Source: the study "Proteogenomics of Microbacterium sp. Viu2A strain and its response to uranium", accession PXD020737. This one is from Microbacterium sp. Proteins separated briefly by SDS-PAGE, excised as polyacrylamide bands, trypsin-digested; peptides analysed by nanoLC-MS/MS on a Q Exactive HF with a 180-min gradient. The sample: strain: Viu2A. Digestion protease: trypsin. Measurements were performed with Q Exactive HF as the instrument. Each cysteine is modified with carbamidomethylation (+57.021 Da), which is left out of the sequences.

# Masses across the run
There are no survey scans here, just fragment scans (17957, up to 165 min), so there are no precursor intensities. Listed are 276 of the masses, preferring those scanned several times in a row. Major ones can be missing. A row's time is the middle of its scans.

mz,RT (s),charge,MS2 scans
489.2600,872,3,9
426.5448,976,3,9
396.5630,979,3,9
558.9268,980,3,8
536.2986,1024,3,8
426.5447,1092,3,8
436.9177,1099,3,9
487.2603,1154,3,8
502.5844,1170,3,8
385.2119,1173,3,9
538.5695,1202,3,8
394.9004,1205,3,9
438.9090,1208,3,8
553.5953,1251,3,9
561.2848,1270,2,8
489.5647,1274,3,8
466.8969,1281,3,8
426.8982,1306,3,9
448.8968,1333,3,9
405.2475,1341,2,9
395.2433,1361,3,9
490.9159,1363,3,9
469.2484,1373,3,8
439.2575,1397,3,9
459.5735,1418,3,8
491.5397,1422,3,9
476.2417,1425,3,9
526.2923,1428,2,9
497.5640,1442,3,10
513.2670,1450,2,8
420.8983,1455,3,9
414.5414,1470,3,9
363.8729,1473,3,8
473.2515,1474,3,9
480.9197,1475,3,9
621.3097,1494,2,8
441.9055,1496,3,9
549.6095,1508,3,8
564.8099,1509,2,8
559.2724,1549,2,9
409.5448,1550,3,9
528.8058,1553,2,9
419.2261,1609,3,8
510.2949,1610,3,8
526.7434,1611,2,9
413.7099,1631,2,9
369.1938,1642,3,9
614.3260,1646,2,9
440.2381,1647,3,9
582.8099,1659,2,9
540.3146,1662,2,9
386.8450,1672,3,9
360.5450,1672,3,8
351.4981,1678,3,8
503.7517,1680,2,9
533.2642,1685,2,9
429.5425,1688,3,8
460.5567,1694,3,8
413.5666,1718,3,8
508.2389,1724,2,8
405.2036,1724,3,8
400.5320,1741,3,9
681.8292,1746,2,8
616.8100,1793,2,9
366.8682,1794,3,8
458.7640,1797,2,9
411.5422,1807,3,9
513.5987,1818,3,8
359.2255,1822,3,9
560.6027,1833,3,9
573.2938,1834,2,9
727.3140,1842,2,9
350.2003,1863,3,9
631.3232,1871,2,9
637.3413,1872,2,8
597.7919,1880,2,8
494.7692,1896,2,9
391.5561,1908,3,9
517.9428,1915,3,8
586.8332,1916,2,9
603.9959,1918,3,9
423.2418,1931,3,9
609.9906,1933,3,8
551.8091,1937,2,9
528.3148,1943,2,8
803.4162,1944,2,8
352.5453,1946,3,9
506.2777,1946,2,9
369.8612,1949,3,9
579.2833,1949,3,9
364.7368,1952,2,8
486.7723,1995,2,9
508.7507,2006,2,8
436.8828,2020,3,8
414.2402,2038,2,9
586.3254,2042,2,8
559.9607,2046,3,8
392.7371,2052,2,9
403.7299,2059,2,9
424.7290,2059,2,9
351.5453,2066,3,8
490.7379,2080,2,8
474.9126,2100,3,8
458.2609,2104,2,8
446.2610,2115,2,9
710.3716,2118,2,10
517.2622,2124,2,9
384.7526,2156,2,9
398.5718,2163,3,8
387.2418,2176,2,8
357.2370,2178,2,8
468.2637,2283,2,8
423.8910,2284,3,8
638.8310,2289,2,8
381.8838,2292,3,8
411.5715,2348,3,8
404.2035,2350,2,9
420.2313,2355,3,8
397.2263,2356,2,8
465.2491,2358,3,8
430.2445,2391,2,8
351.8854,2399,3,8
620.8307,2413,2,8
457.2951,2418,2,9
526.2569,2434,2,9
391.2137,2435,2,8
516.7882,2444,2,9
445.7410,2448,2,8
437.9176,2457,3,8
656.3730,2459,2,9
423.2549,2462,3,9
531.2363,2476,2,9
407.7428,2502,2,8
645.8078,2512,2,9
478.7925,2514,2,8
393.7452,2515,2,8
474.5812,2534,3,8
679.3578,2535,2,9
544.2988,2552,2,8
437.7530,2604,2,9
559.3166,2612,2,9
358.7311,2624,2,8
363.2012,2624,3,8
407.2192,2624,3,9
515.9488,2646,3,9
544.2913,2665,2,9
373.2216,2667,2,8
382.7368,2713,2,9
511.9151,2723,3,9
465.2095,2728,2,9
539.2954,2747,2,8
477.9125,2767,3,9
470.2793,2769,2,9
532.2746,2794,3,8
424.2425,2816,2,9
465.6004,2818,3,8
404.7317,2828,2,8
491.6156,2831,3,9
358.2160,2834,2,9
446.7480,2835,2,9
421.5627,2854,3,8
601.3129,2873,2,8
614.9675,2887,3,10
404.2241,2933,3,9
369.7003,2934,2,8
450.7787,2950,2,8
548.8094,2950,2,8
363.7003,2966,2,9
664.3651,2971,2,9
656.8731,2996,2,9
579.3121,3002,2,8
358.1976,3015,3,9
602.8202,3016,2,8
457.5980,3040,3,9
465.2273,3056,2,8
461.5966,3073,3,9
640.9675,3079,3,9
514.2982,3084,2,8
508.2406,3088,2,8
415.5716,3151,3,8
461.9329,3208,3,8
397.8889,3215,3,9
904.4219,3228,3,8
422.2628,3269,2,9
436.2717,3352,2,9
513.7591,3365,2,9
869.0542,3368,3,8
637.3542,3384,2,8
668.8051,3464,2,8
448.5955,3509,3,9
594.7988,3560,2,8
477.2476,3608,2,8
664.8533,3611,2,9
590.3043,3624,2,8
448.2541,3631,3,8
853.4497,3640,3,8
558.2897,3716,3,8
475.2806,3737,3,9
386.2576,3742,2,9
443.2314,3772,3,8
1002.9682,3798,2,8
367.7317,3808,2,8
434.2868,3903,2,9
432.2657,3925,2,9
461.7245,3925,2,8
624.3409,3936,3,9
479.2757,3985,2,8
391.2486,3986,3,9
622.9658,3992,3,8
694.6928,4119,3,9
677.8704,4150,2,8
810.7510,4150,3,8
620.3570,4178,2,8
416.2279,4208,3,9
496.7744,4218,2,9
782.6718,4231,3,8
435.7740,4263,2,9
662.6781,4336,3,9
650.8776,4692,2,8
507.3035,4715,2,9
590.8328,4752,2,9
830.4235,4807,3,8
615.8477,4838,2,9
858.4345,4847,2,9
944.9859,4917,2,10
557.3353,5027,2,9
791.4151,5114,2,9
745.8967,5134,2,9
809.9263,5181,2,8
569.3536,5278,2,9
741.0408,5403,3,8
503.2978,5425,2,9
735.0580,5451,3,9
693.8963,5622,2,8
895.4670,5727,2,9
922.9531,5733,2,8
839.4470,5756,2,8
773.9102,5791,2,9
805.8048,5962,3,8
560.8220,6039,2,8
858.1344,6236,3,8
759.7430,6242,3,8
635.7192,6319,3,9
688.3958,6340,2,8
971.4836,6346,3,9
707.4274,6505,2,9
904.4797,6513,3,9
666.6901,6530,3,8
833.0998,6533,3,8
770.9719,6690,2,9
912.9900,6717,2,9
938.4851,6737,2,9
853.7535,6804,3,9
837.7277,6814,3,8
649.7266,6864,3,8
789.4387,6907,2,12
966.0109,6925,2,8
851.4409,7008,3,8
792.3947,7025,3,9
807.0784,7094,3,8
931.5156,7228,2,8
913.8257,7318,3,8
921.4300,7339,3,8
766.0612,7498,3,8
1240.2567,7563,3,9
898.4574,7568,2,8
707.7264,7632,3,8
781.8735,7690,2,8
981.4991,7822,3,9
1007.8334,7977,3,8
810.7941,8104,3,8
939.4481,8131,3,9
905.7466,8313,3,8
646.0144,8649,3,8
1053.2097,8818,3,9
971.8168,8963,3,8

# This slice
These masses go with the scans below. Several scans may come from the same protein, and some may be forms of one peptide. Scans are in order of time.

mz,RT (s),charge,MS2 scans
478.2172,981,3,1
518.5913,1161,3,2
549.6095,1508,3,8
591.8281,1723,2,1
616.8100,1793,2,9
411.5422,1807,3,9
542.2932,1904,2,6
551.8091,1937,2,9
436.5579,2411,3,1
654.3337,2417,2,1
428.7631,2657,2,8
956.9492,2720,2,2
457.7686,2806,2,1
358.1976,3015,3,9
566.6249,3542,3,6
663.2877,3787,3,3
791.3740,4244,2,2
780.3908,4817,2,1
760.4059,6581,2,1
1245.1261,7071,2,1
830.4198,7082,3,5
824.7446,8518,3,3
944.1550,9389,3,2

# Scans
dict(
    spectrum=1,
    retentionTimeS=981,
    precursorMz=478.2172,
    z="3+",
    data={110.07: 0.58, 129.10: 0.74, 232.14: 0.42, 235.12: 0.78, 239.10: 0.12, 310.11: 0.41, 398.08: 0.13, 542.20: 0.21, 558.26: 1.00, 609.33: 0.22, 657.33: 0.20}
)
Best hit: TMHGDPHVPNDGR
Match probability: 90%
Other possibilities: none close
Assigned peaks: 110.07 -> imm H | 232.14 -> y2 | 235.12 -> internal-PH | 310.11 -> internal-HGD | 542.20 -> b5 | 558.26 -> y5 | 657.33 -> y6

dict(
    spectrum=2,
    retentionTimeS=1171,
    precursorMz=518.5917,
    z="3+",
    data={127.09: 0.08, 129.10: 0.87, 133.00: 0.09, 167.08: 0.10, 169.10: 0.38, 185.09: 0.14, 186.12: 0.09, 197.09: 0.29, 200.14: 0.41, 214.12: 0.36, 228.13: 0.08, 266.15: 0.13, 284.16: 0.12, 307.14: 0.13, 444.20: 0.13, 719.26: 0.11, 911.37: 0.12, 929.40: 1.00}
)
Best hit: VNPSVKPICDHCK
Match probability: 90%
Other possibilities: none close
Assigned peaks: 129.10 -> y1-H2O | 167.08 -> internal-PS-H2O | 185.09 -> internal-PS | 186.12 -> a2 | 197.09 -> b2-NH3 | 214.12 -> b2 | 266.15 -> internal-PSV-H2O | 284.16 -> internal-PSV | 307.14 -> y2 | 444.20 -> y3 | 719.26 -> y5 | 911.37 -> y7-H2O | 929.40 -> y7

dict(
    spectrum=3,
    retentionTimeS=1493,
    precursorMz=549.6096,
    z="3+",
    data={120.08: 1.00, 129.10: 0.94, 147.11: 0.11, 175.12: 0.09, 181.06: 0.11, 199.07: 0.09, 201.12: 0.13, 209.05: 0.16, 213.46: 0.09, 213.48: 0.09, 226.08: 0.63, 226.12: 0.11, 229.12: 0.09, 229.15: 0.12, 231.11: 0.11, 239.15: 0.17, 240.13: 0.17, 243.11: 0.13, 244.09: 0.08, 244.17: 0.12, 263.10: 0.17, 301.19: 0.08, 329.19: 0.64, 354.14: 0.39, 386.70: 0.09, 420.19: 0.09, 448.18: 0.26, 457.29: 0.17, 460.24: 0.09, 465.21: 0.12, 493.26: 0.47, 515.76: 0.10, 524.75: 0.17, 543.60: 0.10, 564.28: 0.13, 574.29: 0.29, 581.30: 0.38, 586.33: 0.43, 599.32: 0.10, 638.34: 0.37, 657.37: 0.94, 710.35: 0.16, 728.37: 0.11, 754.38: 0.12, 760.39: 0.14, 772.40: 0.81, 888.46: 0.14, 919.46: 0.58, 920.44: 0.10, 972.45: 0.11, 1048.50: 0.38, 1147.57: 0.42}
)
Best hit: ENQKVEFDAERGPK
Match probability: 99%
Other possibilities: none close
Assigned peaks: 120.08 -> imm F | 129.10 -> y1-H2O | 147.11 -> y1 | 201.12 -> internal-VE-CO | 226.08 -> b2-H2O | 229.12 -> internal-VE | 229.15 -> y4++ | 243.11 -> internal-NQ | 244.09 -> b2 | 244.17 -> y2 | 263.10 -> internal-FD | 301.19 -> y3 | 329.19 -> y6++ | 354.14 -> b3-H2O | 386.70 -> y7++ | 457.29 -> y4 | 460.24 -> y8++ | 515.76 -> y9-H2O++ | 524.75 -> y9++ | 543.60 -> parent-H2O+++ | 574.29 -> y10++ | 581.30 -> b5-H2O | 586.33 -> y5 | 599.32 -> b5 | 638.34 -> y11++ | 657.37 -> y6 | 710.35 -> b6-H2O | 728.37 -> b6 | 754.38 -> y7-H2O | 772.40 -> y7 | 919.46 -> y8 | 972.45 -> b8-H2O | 1048.50 -> y9 | 1147.57 -> y10

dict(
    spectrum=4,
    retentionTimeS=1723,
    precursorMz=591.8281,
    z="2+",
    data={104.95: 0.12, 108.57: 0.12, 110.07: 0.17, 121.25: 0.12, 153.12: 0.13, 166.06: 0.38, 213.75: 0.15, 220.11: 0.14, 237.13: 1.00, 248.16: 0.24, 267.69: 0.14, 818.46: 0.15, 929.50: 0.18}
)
Best hit: VHQGLATLDTK
Match probability: 90%
Other possibilities: none close
Assigned peaks: 110.07 -> imm H | 237.13 -> b2 | 248.16 -> y2 | 818.46 -> y8 | 929.50 -> y9-NH3

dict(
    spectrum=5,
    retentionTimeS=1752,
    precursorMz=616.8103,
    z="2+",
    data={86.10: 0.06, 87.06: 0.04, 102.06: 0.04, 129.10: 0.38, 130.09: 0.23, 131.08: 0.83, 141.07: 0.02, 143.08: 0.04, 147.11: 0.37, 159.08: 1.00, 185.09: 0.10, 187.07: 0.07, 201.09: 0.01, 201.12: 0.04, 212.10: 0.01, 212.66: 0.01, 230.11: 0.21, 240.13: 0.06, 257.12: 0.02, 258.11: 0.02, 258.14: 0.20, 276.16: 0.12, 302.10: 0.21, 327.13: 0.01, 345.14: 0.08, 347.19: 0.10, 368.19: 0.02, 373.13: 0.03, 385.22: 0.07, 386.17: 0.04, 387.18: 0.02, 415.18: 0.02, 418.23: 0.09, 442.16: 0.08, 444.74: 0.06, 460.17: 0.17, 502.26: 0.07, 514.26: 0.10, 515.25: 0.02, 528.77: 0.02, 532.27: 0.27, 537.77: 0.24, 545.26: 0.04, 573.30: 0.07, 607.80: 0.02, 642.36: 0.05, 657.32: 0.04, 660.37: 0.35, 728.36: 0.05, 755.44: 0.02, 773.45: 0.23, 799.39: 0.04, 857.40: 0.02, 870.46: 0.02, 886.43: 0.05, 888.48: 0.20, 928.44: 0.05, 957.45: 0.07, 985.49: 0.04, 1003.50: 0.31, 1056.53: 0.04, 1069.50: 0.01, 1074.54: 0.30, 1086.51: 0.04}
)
Best hit: SAADDIKNAAEK
Match probability: 99%
Other possibilities: none close
Assigned peaks: 86.10 -> imm L/I | 87.06 -> imm N | 102.06 -> imm E | 129.10 -> y1-H2O | 130.09 -> y1-NH3 | 131.08 -> a2 | 141.07 -> b2-H2O | 143.08 -> internal-AA | 147.11 -> y1 | 159.08 -> b2 | 187.07 -> internal-AD | 201.09 -> internal-AE | 212.10 -> b3-H2O | 230.11 -> b3 | 257.12 -> internal-NAA | 258.11 -> internal-AAD | 258.14 -> y2-H2O | 276.16 -> y2 | 302.10 -> internal-ADD | 327.13 -> b4-H2O | 345.14 -> b4 | 347.19 -> y3 | 373.13 -> internal-AADD | 385.22 -> internal-KNAA | 386.17 -> internal-NAAE | 415.18 -> internal-ADDI | 418.23 -> y4 | 442.16 -> b5-H2O | 444.74 -> y8++ | 460.17 -> b5 | 502.26 -> y9++ | 514.26 -> y5-H2O | 515.25 -> y5-NH3 | 528.77 -> y10-H2O++ | 532.27 -> y5 | 537.77 -> y10++ | 573.30 -> y11++ | 607.80 -> parent-H2O++ | 642.36 -> y6-H2O | 660.37 -> y6 | 755.44 -> y7-H2O | 773.45 -> y7 | 870.46 -> y8-H2O | 886.43 -> b9 | 888.48 -> y8 | 957.45 -> b10 | 985.49 -> y9-H2O | 1003.50 -> y9 | 1056.53 -> y10-H2O | 1074.54 -> y10 | 1086.51 -> b11

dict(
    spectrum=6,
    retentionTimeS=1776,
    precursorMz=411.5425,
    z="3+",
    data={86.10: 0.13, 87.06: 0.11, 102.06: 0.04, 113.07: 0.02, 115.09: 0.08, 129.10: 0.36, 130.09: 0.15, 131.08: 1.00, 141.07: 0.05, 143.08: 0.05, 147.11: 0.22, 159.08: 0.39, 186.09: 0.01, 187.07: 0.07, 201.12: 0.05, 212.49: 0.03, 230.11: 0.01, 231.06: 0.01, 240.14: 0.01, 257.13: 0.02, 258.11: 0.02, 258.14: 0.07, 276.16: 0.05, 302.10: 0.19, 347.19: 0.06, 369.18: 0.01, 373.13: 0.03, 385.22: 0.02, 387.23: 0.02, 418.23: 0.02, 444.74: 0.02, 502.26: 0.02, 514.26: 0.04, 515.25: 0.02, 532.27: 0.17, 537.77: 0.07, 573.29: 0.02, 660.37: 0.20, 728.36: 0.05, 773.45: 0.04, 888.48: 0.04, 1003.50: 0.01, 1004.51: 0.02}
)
Same neutral mass as scan 5, in a different charge state and at about the same time. Recurring here: scan 5's y6, y7, y8, y8++, y9, y9++, y10++ and y11++.
Best hit: SAADDIKNAAEK
Match probability: 99%
Other possibilities: none close
Assigned peaks: 86.10 -> imm L/I | 87.06 -> imm N | 102.06 -> imm E | 115.09 -> internal-AA-CO | 129.10 -> y1-H2O | 130.09 -> y1-NH3 | 131.08 -> a2 | 141.07 -> b2-H2O | 143.08 -> internal-AA | 147.11 -> y1 | 159.08 -> b2 | 186.09 -> internal-NA | 187.07 -> internal-AD | 230.11 -> b3 | 231.06 -> internal-DD | 257.13 -> internal-NAA | 258.11 -> internal-AAD | 258.14 -> y2-H2O | 276.16 -> y2 | 302.10 -> internal-ADD | 347.19 -> y3 | 373.13 -> internal-AADD | 385.22 -> internal-KNAA | 387.23 -> y7++ | 418.23 -> y4 | 444.74 -> y8++ | 502.26 -> y9++ | 514.26 -> y5-H2O | 515.25 -> y5-NH3 | 532.27 -> y5 | 537.77 -> y10++ | 573.29 -> y11++ | 660.37 -> y6 | 773.45 -> y7 | 888.48 -> y8 | 1003.50 -> y9 | 1004.51 -> y9 iso1

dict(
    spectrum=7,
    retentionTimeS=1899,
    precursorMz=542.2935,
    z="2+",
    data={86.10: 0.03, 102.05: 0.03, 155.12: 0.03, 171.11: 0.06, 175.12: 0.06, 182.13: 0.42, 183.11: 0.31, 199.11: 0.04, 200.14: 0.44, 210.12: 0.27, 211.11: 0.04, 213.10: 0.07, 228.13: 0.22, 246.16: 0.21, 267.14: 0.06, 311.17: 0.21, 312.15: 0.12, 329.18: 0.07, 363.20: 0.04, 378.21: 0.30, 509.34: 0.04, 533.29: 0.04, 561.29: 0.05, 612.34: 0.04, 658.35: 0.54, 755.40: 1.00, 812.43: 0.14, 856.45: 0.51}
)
Best hit: QVTPPSVEAR
Match probability: 99%
Other possibilities: none close
Assigned peaks: 102.05 -> imm E | 171.11 -> internal-TP-CO | 175.12 -> y1 | 199.11 -> internal-TP | 200.14 -> a2 | 210.12 -> b2-H2O | 211.11 -> b2-NH3 | 228.13 -> b2 | 246.16 -> y2 | 311.17 -> b3-H2O | 312.15 -> b3-NH3 | 329.18 -> b3 | 378.21 -> y7++ | 533.29 -> parent-H2O++ | 658.35 -> y6 | 755.40 -> y7 | 856.45 -> y8

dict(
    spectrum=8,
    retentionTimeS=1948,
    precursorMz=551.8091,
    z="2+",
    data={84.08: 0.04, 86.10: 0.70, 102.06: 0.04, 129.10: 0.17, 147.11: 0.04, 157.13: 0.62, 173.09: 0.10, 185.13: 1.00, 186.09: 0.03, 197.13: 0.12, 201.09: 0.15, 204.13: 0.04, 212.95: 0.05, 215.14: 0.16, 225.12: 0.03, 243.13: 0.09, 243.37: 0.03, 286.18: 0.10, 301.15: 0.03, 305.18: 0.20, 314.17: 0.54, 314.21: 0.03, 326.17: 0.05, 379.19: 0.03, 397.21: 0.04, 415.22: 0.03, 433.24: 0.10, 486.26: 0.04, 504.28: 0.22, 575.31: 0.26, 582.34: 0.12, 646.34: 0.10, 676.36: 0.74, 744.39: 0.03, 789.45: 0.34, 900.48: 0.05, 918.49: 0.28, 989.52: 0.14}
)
Best hit: LAEITAAQTGK
Match probability: 99%
Other possibilities: none close
Assigned peaks: 84.08 -> imm K-NH3 | 86.10 -> imm L/I | 102.06 -> imm E | 129.10 -> y1-H2O | 147.11 -> y1 | 157.13 -> a2 | 173.09 -> internal-TA | 185.13 -> b2 | 197.13 -> internal-IT-H2O | 201.09 -> internal-AE | 204.13 -> y2 | 215.14 -> internal-IT | 225.12 -> internal-EI-H2O | 243.13 -> internal-EI | 286.18 -> a3 | 301.15 -> internal-AQT | 305.18 -> y3 | 314.17 -> b3 | 415.22 -> y4-H2O | 433.24 -> y4 | 486.26 -> y5-H2O | 504.28 -> y5 | 575.31 -> y6 | 676.36 -> y7 | 789.45 -> y8 | 900.48 -> y9-H2O | 918.49 -> y9 | 989.52 -> y10

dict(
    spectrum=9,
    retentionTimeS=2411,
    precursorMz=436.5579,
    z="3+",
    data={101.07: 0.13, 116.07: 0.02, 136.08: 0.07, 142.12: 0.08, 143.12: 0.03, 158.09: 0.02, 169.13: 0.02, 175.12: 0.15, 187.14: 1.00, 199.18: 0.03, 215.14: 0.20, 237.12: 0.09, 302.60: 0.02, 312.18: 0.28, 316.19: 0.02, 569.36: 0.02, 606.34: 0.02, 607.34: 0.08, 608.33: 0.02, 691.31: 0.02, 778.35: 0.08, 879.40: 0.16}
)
Best hit: TITLTSTYDHR
Match probability: 99%
Other possibilities: none close
Assigned peaks: 136.08 -> imm Y | 158.09 -> y1-NH3 | 175.12 -> y1 | 187.14 -> a2 | 215.14 -> b2 | 312.18 -> y2 | 316.19 -> b3 | 691.31 -> y5 | 778.35 -> y6 | 879.40 -> y7

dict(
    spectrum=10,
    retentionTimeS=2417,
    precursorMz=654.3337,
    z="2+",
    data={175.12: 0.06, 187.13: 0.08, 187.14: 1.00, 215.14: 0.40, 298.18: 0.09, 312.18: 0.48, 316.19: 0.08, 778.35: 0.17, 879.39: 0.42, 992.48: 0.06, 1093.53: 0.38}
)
Same neutral mass as scan 9, at another charge and at about the same time. The peaks in common include that scan's b2, b3, y1, y2, y6 and y7.
Best hit: TITLTSTYDHR
Match probability: 99%
Other possibilities: none close
Assigned peaks: 175.12 -> y1 | 187.14 -> a2 | 215.14 -> b2 | 298.18 -> b3-H2O | 312.18 -> y2 | 316.19 -> b3 | 778.35 -> y6 | 879.39 -> y7 | 992.48 -> y8 | 1093.53 -> y9

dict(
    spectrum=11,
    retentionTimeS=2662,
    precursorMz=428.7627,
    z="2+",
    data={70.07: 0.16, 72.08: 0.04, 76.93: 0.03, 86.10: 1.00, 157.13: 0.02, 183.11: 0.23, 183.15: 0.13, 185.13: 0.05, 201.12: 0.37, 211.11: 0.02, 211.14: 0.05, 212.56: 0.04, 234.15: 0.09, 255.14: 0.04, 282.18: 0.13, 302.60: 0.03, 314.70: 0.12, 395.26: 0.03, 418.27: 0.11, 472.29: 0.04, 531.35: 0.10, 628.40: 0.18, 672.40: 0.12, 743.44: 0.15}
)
Best hit: LAPIMRR
Match probability: 70%
Other possibilities: EVPLAISK 10%; none of these 20%
Assigned peaks under the best match: 70.07 -> imm P | 86.10 -> imm L/I | 157.13 -> a2 | 183.15 -> internal-PI-CO | 185.13 -> b2 | 211.14 -> internal-PI | 282.18 -> b3 | 395.26 -> b4 | 672.40 -> y5 | 743.44 -> y6

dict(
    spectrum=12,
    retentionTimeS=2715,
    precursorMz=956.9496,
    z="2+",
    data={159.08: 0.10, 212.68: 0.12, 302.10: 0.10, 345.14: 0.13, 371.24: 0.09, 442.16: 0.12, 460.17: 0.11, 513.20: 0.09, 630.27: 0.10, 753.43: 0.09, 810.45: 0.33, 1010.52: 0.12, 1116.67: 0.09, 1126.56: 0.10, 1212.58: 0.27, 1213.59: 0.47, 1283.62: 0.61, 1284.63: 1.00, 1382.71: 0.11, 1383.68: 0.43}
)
Best hit: ASADDAVASDAEGPSPTPVR
Match probability: 99%
Other possibilities: none close
Assigned peaks: 159.08 -> b2 | 302.10 -> internal-ADD | 345.14 -> b4 | 371.24 -> y3 | 442.16 -> b5-H2O | 460.17 -> b5 | 513.20 -> b6-H2O | 630.27 -> b7 | 753.43 -> y7 | 810.45 -> y8 | 1010.52 -> y10 | 1212.58 -> y12 | 1283.62 -> y13 | 1382.71 -> y14

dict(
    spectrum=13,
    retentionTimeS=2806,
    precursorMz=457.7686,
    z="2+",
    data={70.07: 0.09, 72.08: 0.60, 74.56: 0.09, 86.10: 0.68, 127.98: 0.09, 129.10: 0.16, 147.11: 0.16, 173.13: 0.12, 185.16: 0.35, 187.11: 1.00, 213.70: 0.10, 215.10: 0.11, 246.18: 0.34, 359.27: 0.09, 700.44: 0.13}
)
Best hit: DVNAGVLVK
Match probability: 99%
Other possibilities: none close
Assigned peaks: 72.08 -> imm V | 86.10 -> imm L/I | 129.10 -> y1-H2O | 147.11 -> y1 | 187.11 -> a2 | 215.10 -> b2 | 246.18 -> y2 | 359.27 -> y3 | 700.44 -> y7

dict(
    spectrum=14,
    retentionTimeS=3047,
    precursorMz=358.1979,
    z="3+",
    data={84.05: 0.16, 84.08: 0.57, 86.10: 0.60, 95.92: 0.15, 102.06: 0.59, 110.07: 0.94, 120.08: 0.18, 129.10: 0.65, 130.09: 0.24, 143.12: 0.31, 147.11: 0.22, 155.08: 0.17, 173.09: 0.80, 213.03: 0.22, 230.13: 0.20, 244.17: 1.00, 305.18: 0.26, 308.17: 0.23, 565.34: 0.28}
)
Best hit: KDAGAWSIPK
Match probability: 60%
Other possibilities: none of these 40%
Assigned peaks: 84.08 -> imm K-NH3 | 86.10 -> imm L/I | 129.10 -> y1-H2O | 130.09 -> y1-NH3 | 147.11 -> y1 | 244.17 -> y2

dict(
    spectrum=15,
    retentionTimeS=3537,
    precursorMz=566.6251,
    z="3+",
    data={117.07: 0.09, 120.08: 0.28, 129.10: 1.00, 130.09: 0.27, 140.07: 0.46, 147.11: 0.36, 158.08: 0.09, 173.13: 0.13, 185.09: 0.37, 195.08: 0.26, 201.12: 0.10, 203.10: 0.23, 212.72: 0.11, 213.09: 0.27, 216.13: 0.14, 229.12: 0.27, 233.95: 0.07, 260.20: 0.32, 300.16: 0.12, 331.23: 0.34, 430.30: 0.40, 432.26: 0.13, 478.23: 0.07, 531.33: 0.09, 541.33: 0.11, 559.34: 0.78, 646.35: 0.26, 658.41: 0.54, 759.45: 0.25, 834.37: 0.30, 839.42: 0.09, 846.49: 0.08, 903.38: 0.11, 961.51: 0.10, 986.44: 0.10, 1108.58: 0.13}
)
Best hit: ETGSSKFDSTVEVALK
Match probability: 99%
Other possibilities: none close
Assigned peaks: 120.08 -> imm F | 129.10 -> y1-H2O | 130.09 -> y1-NH3 | 147.11 -> y1 | 173.13 -> internal-TV-CO | 201.12 -> internal-TV | 203.10 -> a2 | 213.09 -> b2-H2O | 216.13 -> internal-SK | 229.12 -> internal-VE | 260.20 -> y2 | 300.16 -> internal-EVA | 331.23 -> y3 | 430.30 -> y4 | 478.23 -> internal-SKFD | 541.33 -> y5-H2O | 559.34 -> y5 | 658.41 -> y6 | 759.45 -> y7 | 834.37 -> b8-H2O | 846.49 -> y8 | 961.51 -> y9 | 1108.58 -> y10

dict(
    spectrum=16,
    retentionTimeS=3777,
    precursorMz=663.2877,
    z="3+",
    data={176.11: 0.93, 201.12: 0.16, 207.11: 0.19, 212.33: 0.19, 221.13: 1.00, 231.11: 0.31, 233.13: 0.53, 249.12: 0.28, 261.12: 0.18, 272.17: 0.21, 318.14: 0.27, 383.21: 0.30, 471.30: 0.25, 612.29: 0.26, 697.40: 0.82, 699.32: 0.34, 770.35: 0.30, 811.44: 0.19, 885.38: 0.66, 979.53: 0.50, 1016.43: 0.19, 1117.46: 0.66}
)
Best hit: FTFSSDSVTMDASGGDHAR
Match probability: 90%
Other possibilities: none close
Assigned peaks: 201.12 -> internal-VT | 221.13 -> a2 | 231.11 -> b2-H2O | 249.12 -> b2 | 383.21 -> y3 | 612.29 -> y6 | 699.32 -> y7 | 770.35 -> y8 | 885.38 -> y9 | 1016.43 -> y10 | 1117.46 -> y11

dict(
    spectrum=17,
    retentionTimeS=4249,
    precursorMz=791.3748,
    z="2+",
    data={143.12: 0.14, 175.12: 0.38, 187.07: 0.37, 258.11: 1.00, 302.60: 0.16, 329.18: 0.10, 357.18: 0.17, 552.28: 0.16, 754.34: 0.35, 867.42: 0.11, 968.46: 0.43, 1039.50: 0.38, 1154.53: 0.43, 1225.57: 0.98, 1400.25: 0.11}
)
Best hit: ADAVADATLSDVYDR
Match probability: 99%
Other possibilities: none close
Assigned peaks: 175.12 -> y1 | 187.07 -> b2 | 258.11 -> b3 | 329.18 -> a4 | 357.18 -> b4 | 552.28 -> y4 | 754.34 -> y6 | 867.42 -> y7 | 968.46 -> y8 | 1039.50 -> y9 | 1154.53 -> y10 | 1225.57 -> y11

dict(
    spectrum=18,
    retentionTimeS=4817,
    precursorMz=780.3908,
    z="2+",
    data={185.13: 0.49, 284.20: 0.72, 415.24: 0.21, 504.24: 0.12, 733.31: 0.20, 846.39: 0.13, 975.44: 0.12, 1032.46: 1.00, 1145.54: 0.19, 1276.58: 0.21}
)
Best hit: AIVMIGEIGGDAEER
Match probability: 99%
Other possibilities: none close
Assigned peaks: 185.13 -> b2 | 284.20 -> b3 | 415.24 -> b4 | 504.24 -> y4 | 733.31 -> y7 | 846.39 -> y8 | 975.44 -> y9 | 1032.46 -> y10 | 1145.54 -> y11 | 1276.58 -> y12

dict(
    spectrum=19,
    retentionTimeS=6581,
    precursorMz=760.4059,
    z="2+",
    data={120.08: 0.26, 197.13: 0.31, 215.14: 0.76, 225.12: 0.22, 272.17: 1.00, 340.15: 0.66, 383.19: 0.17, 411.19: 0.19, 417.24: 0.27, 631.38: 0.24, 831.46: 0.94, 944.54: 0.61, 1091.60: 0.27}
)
Best hit: ELDAFLAETLAQAK
Match probability: 90%
Other possibilities: none close
Assigned peaks: 120.08 -> imm F | 215.14 -> a2 | 225.12 -> b2-H2O | 340.15 -> b3-H2O | 411.19 -> b4-H2O | 417.24 -> y4 | 631.38 -> y6 | 831.46 -> y8 | 944.54 -> y9 | 1091.60 -> y10

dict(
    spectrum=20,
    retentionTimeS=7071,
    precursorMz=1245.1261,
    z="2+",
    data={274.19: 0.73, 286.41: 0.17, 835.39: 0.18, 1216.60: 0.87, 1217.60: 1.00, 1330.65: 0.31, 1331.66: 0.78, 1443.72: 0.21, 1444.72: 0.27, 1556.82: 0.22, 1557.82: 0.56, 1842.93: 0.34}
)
Best hit: QAFDSVGEVLLNPANVNAGFGDVR
Match probability: 90%
Other possibilities: none close
Assigned peaks: 274.19 -> y2 | 835.39 -> y8 | 1216.60 -> y12 | 1217.60 -> y12 iso1 | 1330.65 -> y13 | 1443.72 -> y14 | 1444.72 -> y14 iso1 | 1556.82 -> y15

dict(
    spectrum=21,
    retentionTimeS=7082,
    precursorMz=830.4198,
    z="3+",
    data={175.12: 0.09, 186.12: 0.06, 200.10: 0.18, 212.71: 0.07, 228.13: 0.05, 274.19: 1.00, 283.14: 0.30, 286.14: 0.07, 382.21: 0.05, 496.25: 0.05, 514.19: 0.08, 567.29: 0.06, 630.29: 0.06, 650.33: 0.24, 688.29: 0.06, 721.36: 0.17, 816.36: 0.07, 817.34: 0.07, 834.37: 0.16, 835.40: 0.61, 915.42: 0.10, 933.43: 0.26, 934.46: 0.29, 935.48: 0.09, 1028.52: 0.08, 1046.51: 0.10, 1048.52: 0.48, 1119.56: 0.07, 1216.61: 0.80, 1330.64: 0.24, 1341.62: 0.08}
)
Same neutral mass as scan 20, at another charge and at about the same time. Shared peaks include that scan's y2, y8, y12 and y13.
Best hit: QAFDSVGEVLLNPANVNAGFGDVR
Match probability: 99%
Other possibilities: none close
Assigned peaks: 175.12 -> y1 | 200.10 -> b2 | 274.19 -> y2 | 283.14 -> internal-NPA | 286.14 -> internal-VGE | 382.21 -> internal-PANV | 496.25 -> internal-PANVN | 567.29 -> internal-PANVNA | 630.29 -> b6-H2O | 650.33 -> y6 | 688.29 -> b7-NH3 | 721.36 -> y7 | 816.36 -> b8-H2O | 817.34 -> b8-NH3 | 834.37 -> b8 | 835.40 -> y8 | 915.42 -> b9-H2O | 933.43 -> b9 | 934.46 -> y9 | 1028.52 -> b10-H2O | 1046.51 -> b10 | 1048.52 -> y10 | 1119.56 -> y11 | 1216.61 -> y12 | 1330.64 -> y13

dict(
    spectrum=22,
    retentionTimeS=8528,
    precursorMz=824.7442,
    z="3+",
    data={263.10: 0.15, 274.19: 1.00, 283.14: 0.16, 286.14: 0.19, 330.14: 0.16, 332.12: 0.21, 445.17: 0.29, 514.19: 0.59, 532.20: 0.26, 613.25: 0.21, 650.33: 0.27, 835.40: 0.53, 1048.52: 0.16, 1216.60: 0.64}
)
Compared with scan 21, the neutral mass is about 17.03 Da lighter. Recurring here: scan 21's y2, y6, y8, y10 and y12.
Best hit: (pyro)-QAFDSVGEVLLNPANVNAGFGDVR
Match probability: 90%
Other possibilities: none close
Assigned peaks: 263.10 -> internal-FD | 274.19 -> y2 | 283.14 -> internal-NPA | 286.14 -> internal-VGE | 330.14 -> b3 | 445.17 -> b4 | 514.19 -> b5-H2O | 532.20 -> b5 | 613.25 -> b6-H2O | 650.33 -> y6 | 835.40 -> y8 | 1048.52 -> y10 | 1216.60 -> y12

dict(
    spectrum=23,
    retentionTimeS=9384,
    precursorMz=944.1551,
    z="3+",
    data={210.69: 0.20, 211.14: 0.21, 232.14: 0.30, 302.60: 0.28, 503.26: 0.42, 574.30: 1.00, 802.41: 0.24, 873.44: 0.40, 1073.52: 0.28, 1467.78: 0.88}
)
Best hit: DGTDVTLLAYGASVPLALEAAEVAAAEGR
Match probability: 90%
Other possibilities: none close
Assigned peaks: 211.14 -> internal-PL | 232.14 -> y2 | 503.26 -> y5 | 574.30 -> y6 | 802.41 -> y8 | 873.44 -> y9 | 1073.52 -> y11 | 1467.78 -> y15

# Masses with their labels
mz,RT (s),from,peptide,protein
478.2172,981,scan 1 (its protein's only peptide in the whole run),TMHGDPHVPNDGR,Methionine aminopeptidase (A0A4Y4B6L1) (rests on one peptide)
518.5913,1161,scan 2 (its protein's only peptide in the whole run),VNPSVKPICDHCK,rpmJ (rests on one peptide)
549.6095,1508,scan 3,ENQKVEFDAERGPK,Cold-shock protein (A0ACD4B760)
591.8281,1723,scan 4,VHQGLATLDTK,Isocitrate dehydrogenase [NADP] (A0A4Y4B897)
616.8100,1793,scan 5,SAADDIKNAAEK,CsbD family protein (A0ACD4B4J5)
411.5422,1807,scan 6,SAADDIKNAAEK,CsbD family protein (A0ACD4B4J5)
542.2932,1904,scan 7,QVTPPSVEAR,DEAD/DEAH box helicase (A0A4Y4B7R8)
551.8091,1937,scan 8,LAEITAAQTGK,ATP-dependent Clp protease proteolytic subunit (A0ACD4B9Y4)
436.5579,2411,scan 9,TITLTSTYDHR,Multifunctional oxoglutarate decarboxylase/oxoglutarate dehydrogenase thiamine pyrophosphate-binding subunit/dihydrolipoyllysine-residue succinyltransferase subunit (A0AAD3ZZE2)
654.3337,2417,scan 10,TITLTSTYDHR,Multifunctional oxoglutarate decarboxylase/oxoglutarate dehydrogenase thiamine pyrophosphate-binding subunit/dihydrolipoyllysine-residue succinyltransferase subunit (A0AAD3ZZE2)
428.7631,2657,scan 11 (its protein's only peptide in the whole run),LAPIMRR (uncertain),"wecB, if the peptide is right (rests on one peptide)"
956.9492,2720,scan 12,ASADDAVASDAEGPSPTPVR,mltG
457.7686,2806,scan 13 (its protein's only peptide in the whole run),DVNAGVLVK,coaD (rests on one peptide)
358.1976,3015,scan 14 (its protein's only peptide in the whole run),KDAGAWSIPK (uncertain),"DNA mismatch repair protein MutT (A0A147F4H5), if the peptide is right (rests on one peptide)"
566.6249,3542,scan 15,ETGSSKFDSTVEVALK,rplA
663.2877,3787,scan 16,FTFSSDSVTMDASGGDHAR,Beta sliding clamp (A0A4Y4B4R4)
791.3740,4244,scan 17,ADAVADATLSDVYDR,trpS
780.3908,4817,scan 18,AIVMIGEIGGDAEER,sucD
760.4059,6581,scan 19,ELDAFLAETLAQAK,Isocitrate dehydrogenase [NADP] (A0A4Y4B897)
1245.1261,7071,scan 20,QAFDSVGEVLLNPANVNAGFGDVR,Extracellular solute-binding protein (A0AAJ5V9D1)
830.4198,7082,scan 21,QAFDSVGEVLLNPANVNAGFGDVR,Extracellular solute-binding protein (A0AAJ5V9D1)
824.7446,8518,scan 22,(pyro)-QAFDSVGEVLLNPANVNAGFGDVR,Extracellular solute-binding protein (A0AAJ5V9D1)
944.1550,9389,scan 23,DGTDVTLLAYGASVPLALEAAEVAAAEGR,Alpha-ketoacid dehydrogenase subunit beta (A0A4Y4B7J1)

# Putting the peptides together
- Scans 4 and 19: 2 peptides of Isocitrate dehydrogenase [NADP] (MLI01_13220, A0A4Y4B897, Microbacterium maritypicum). These scans cover residues 231-244 and 500-510 of its 739 residues.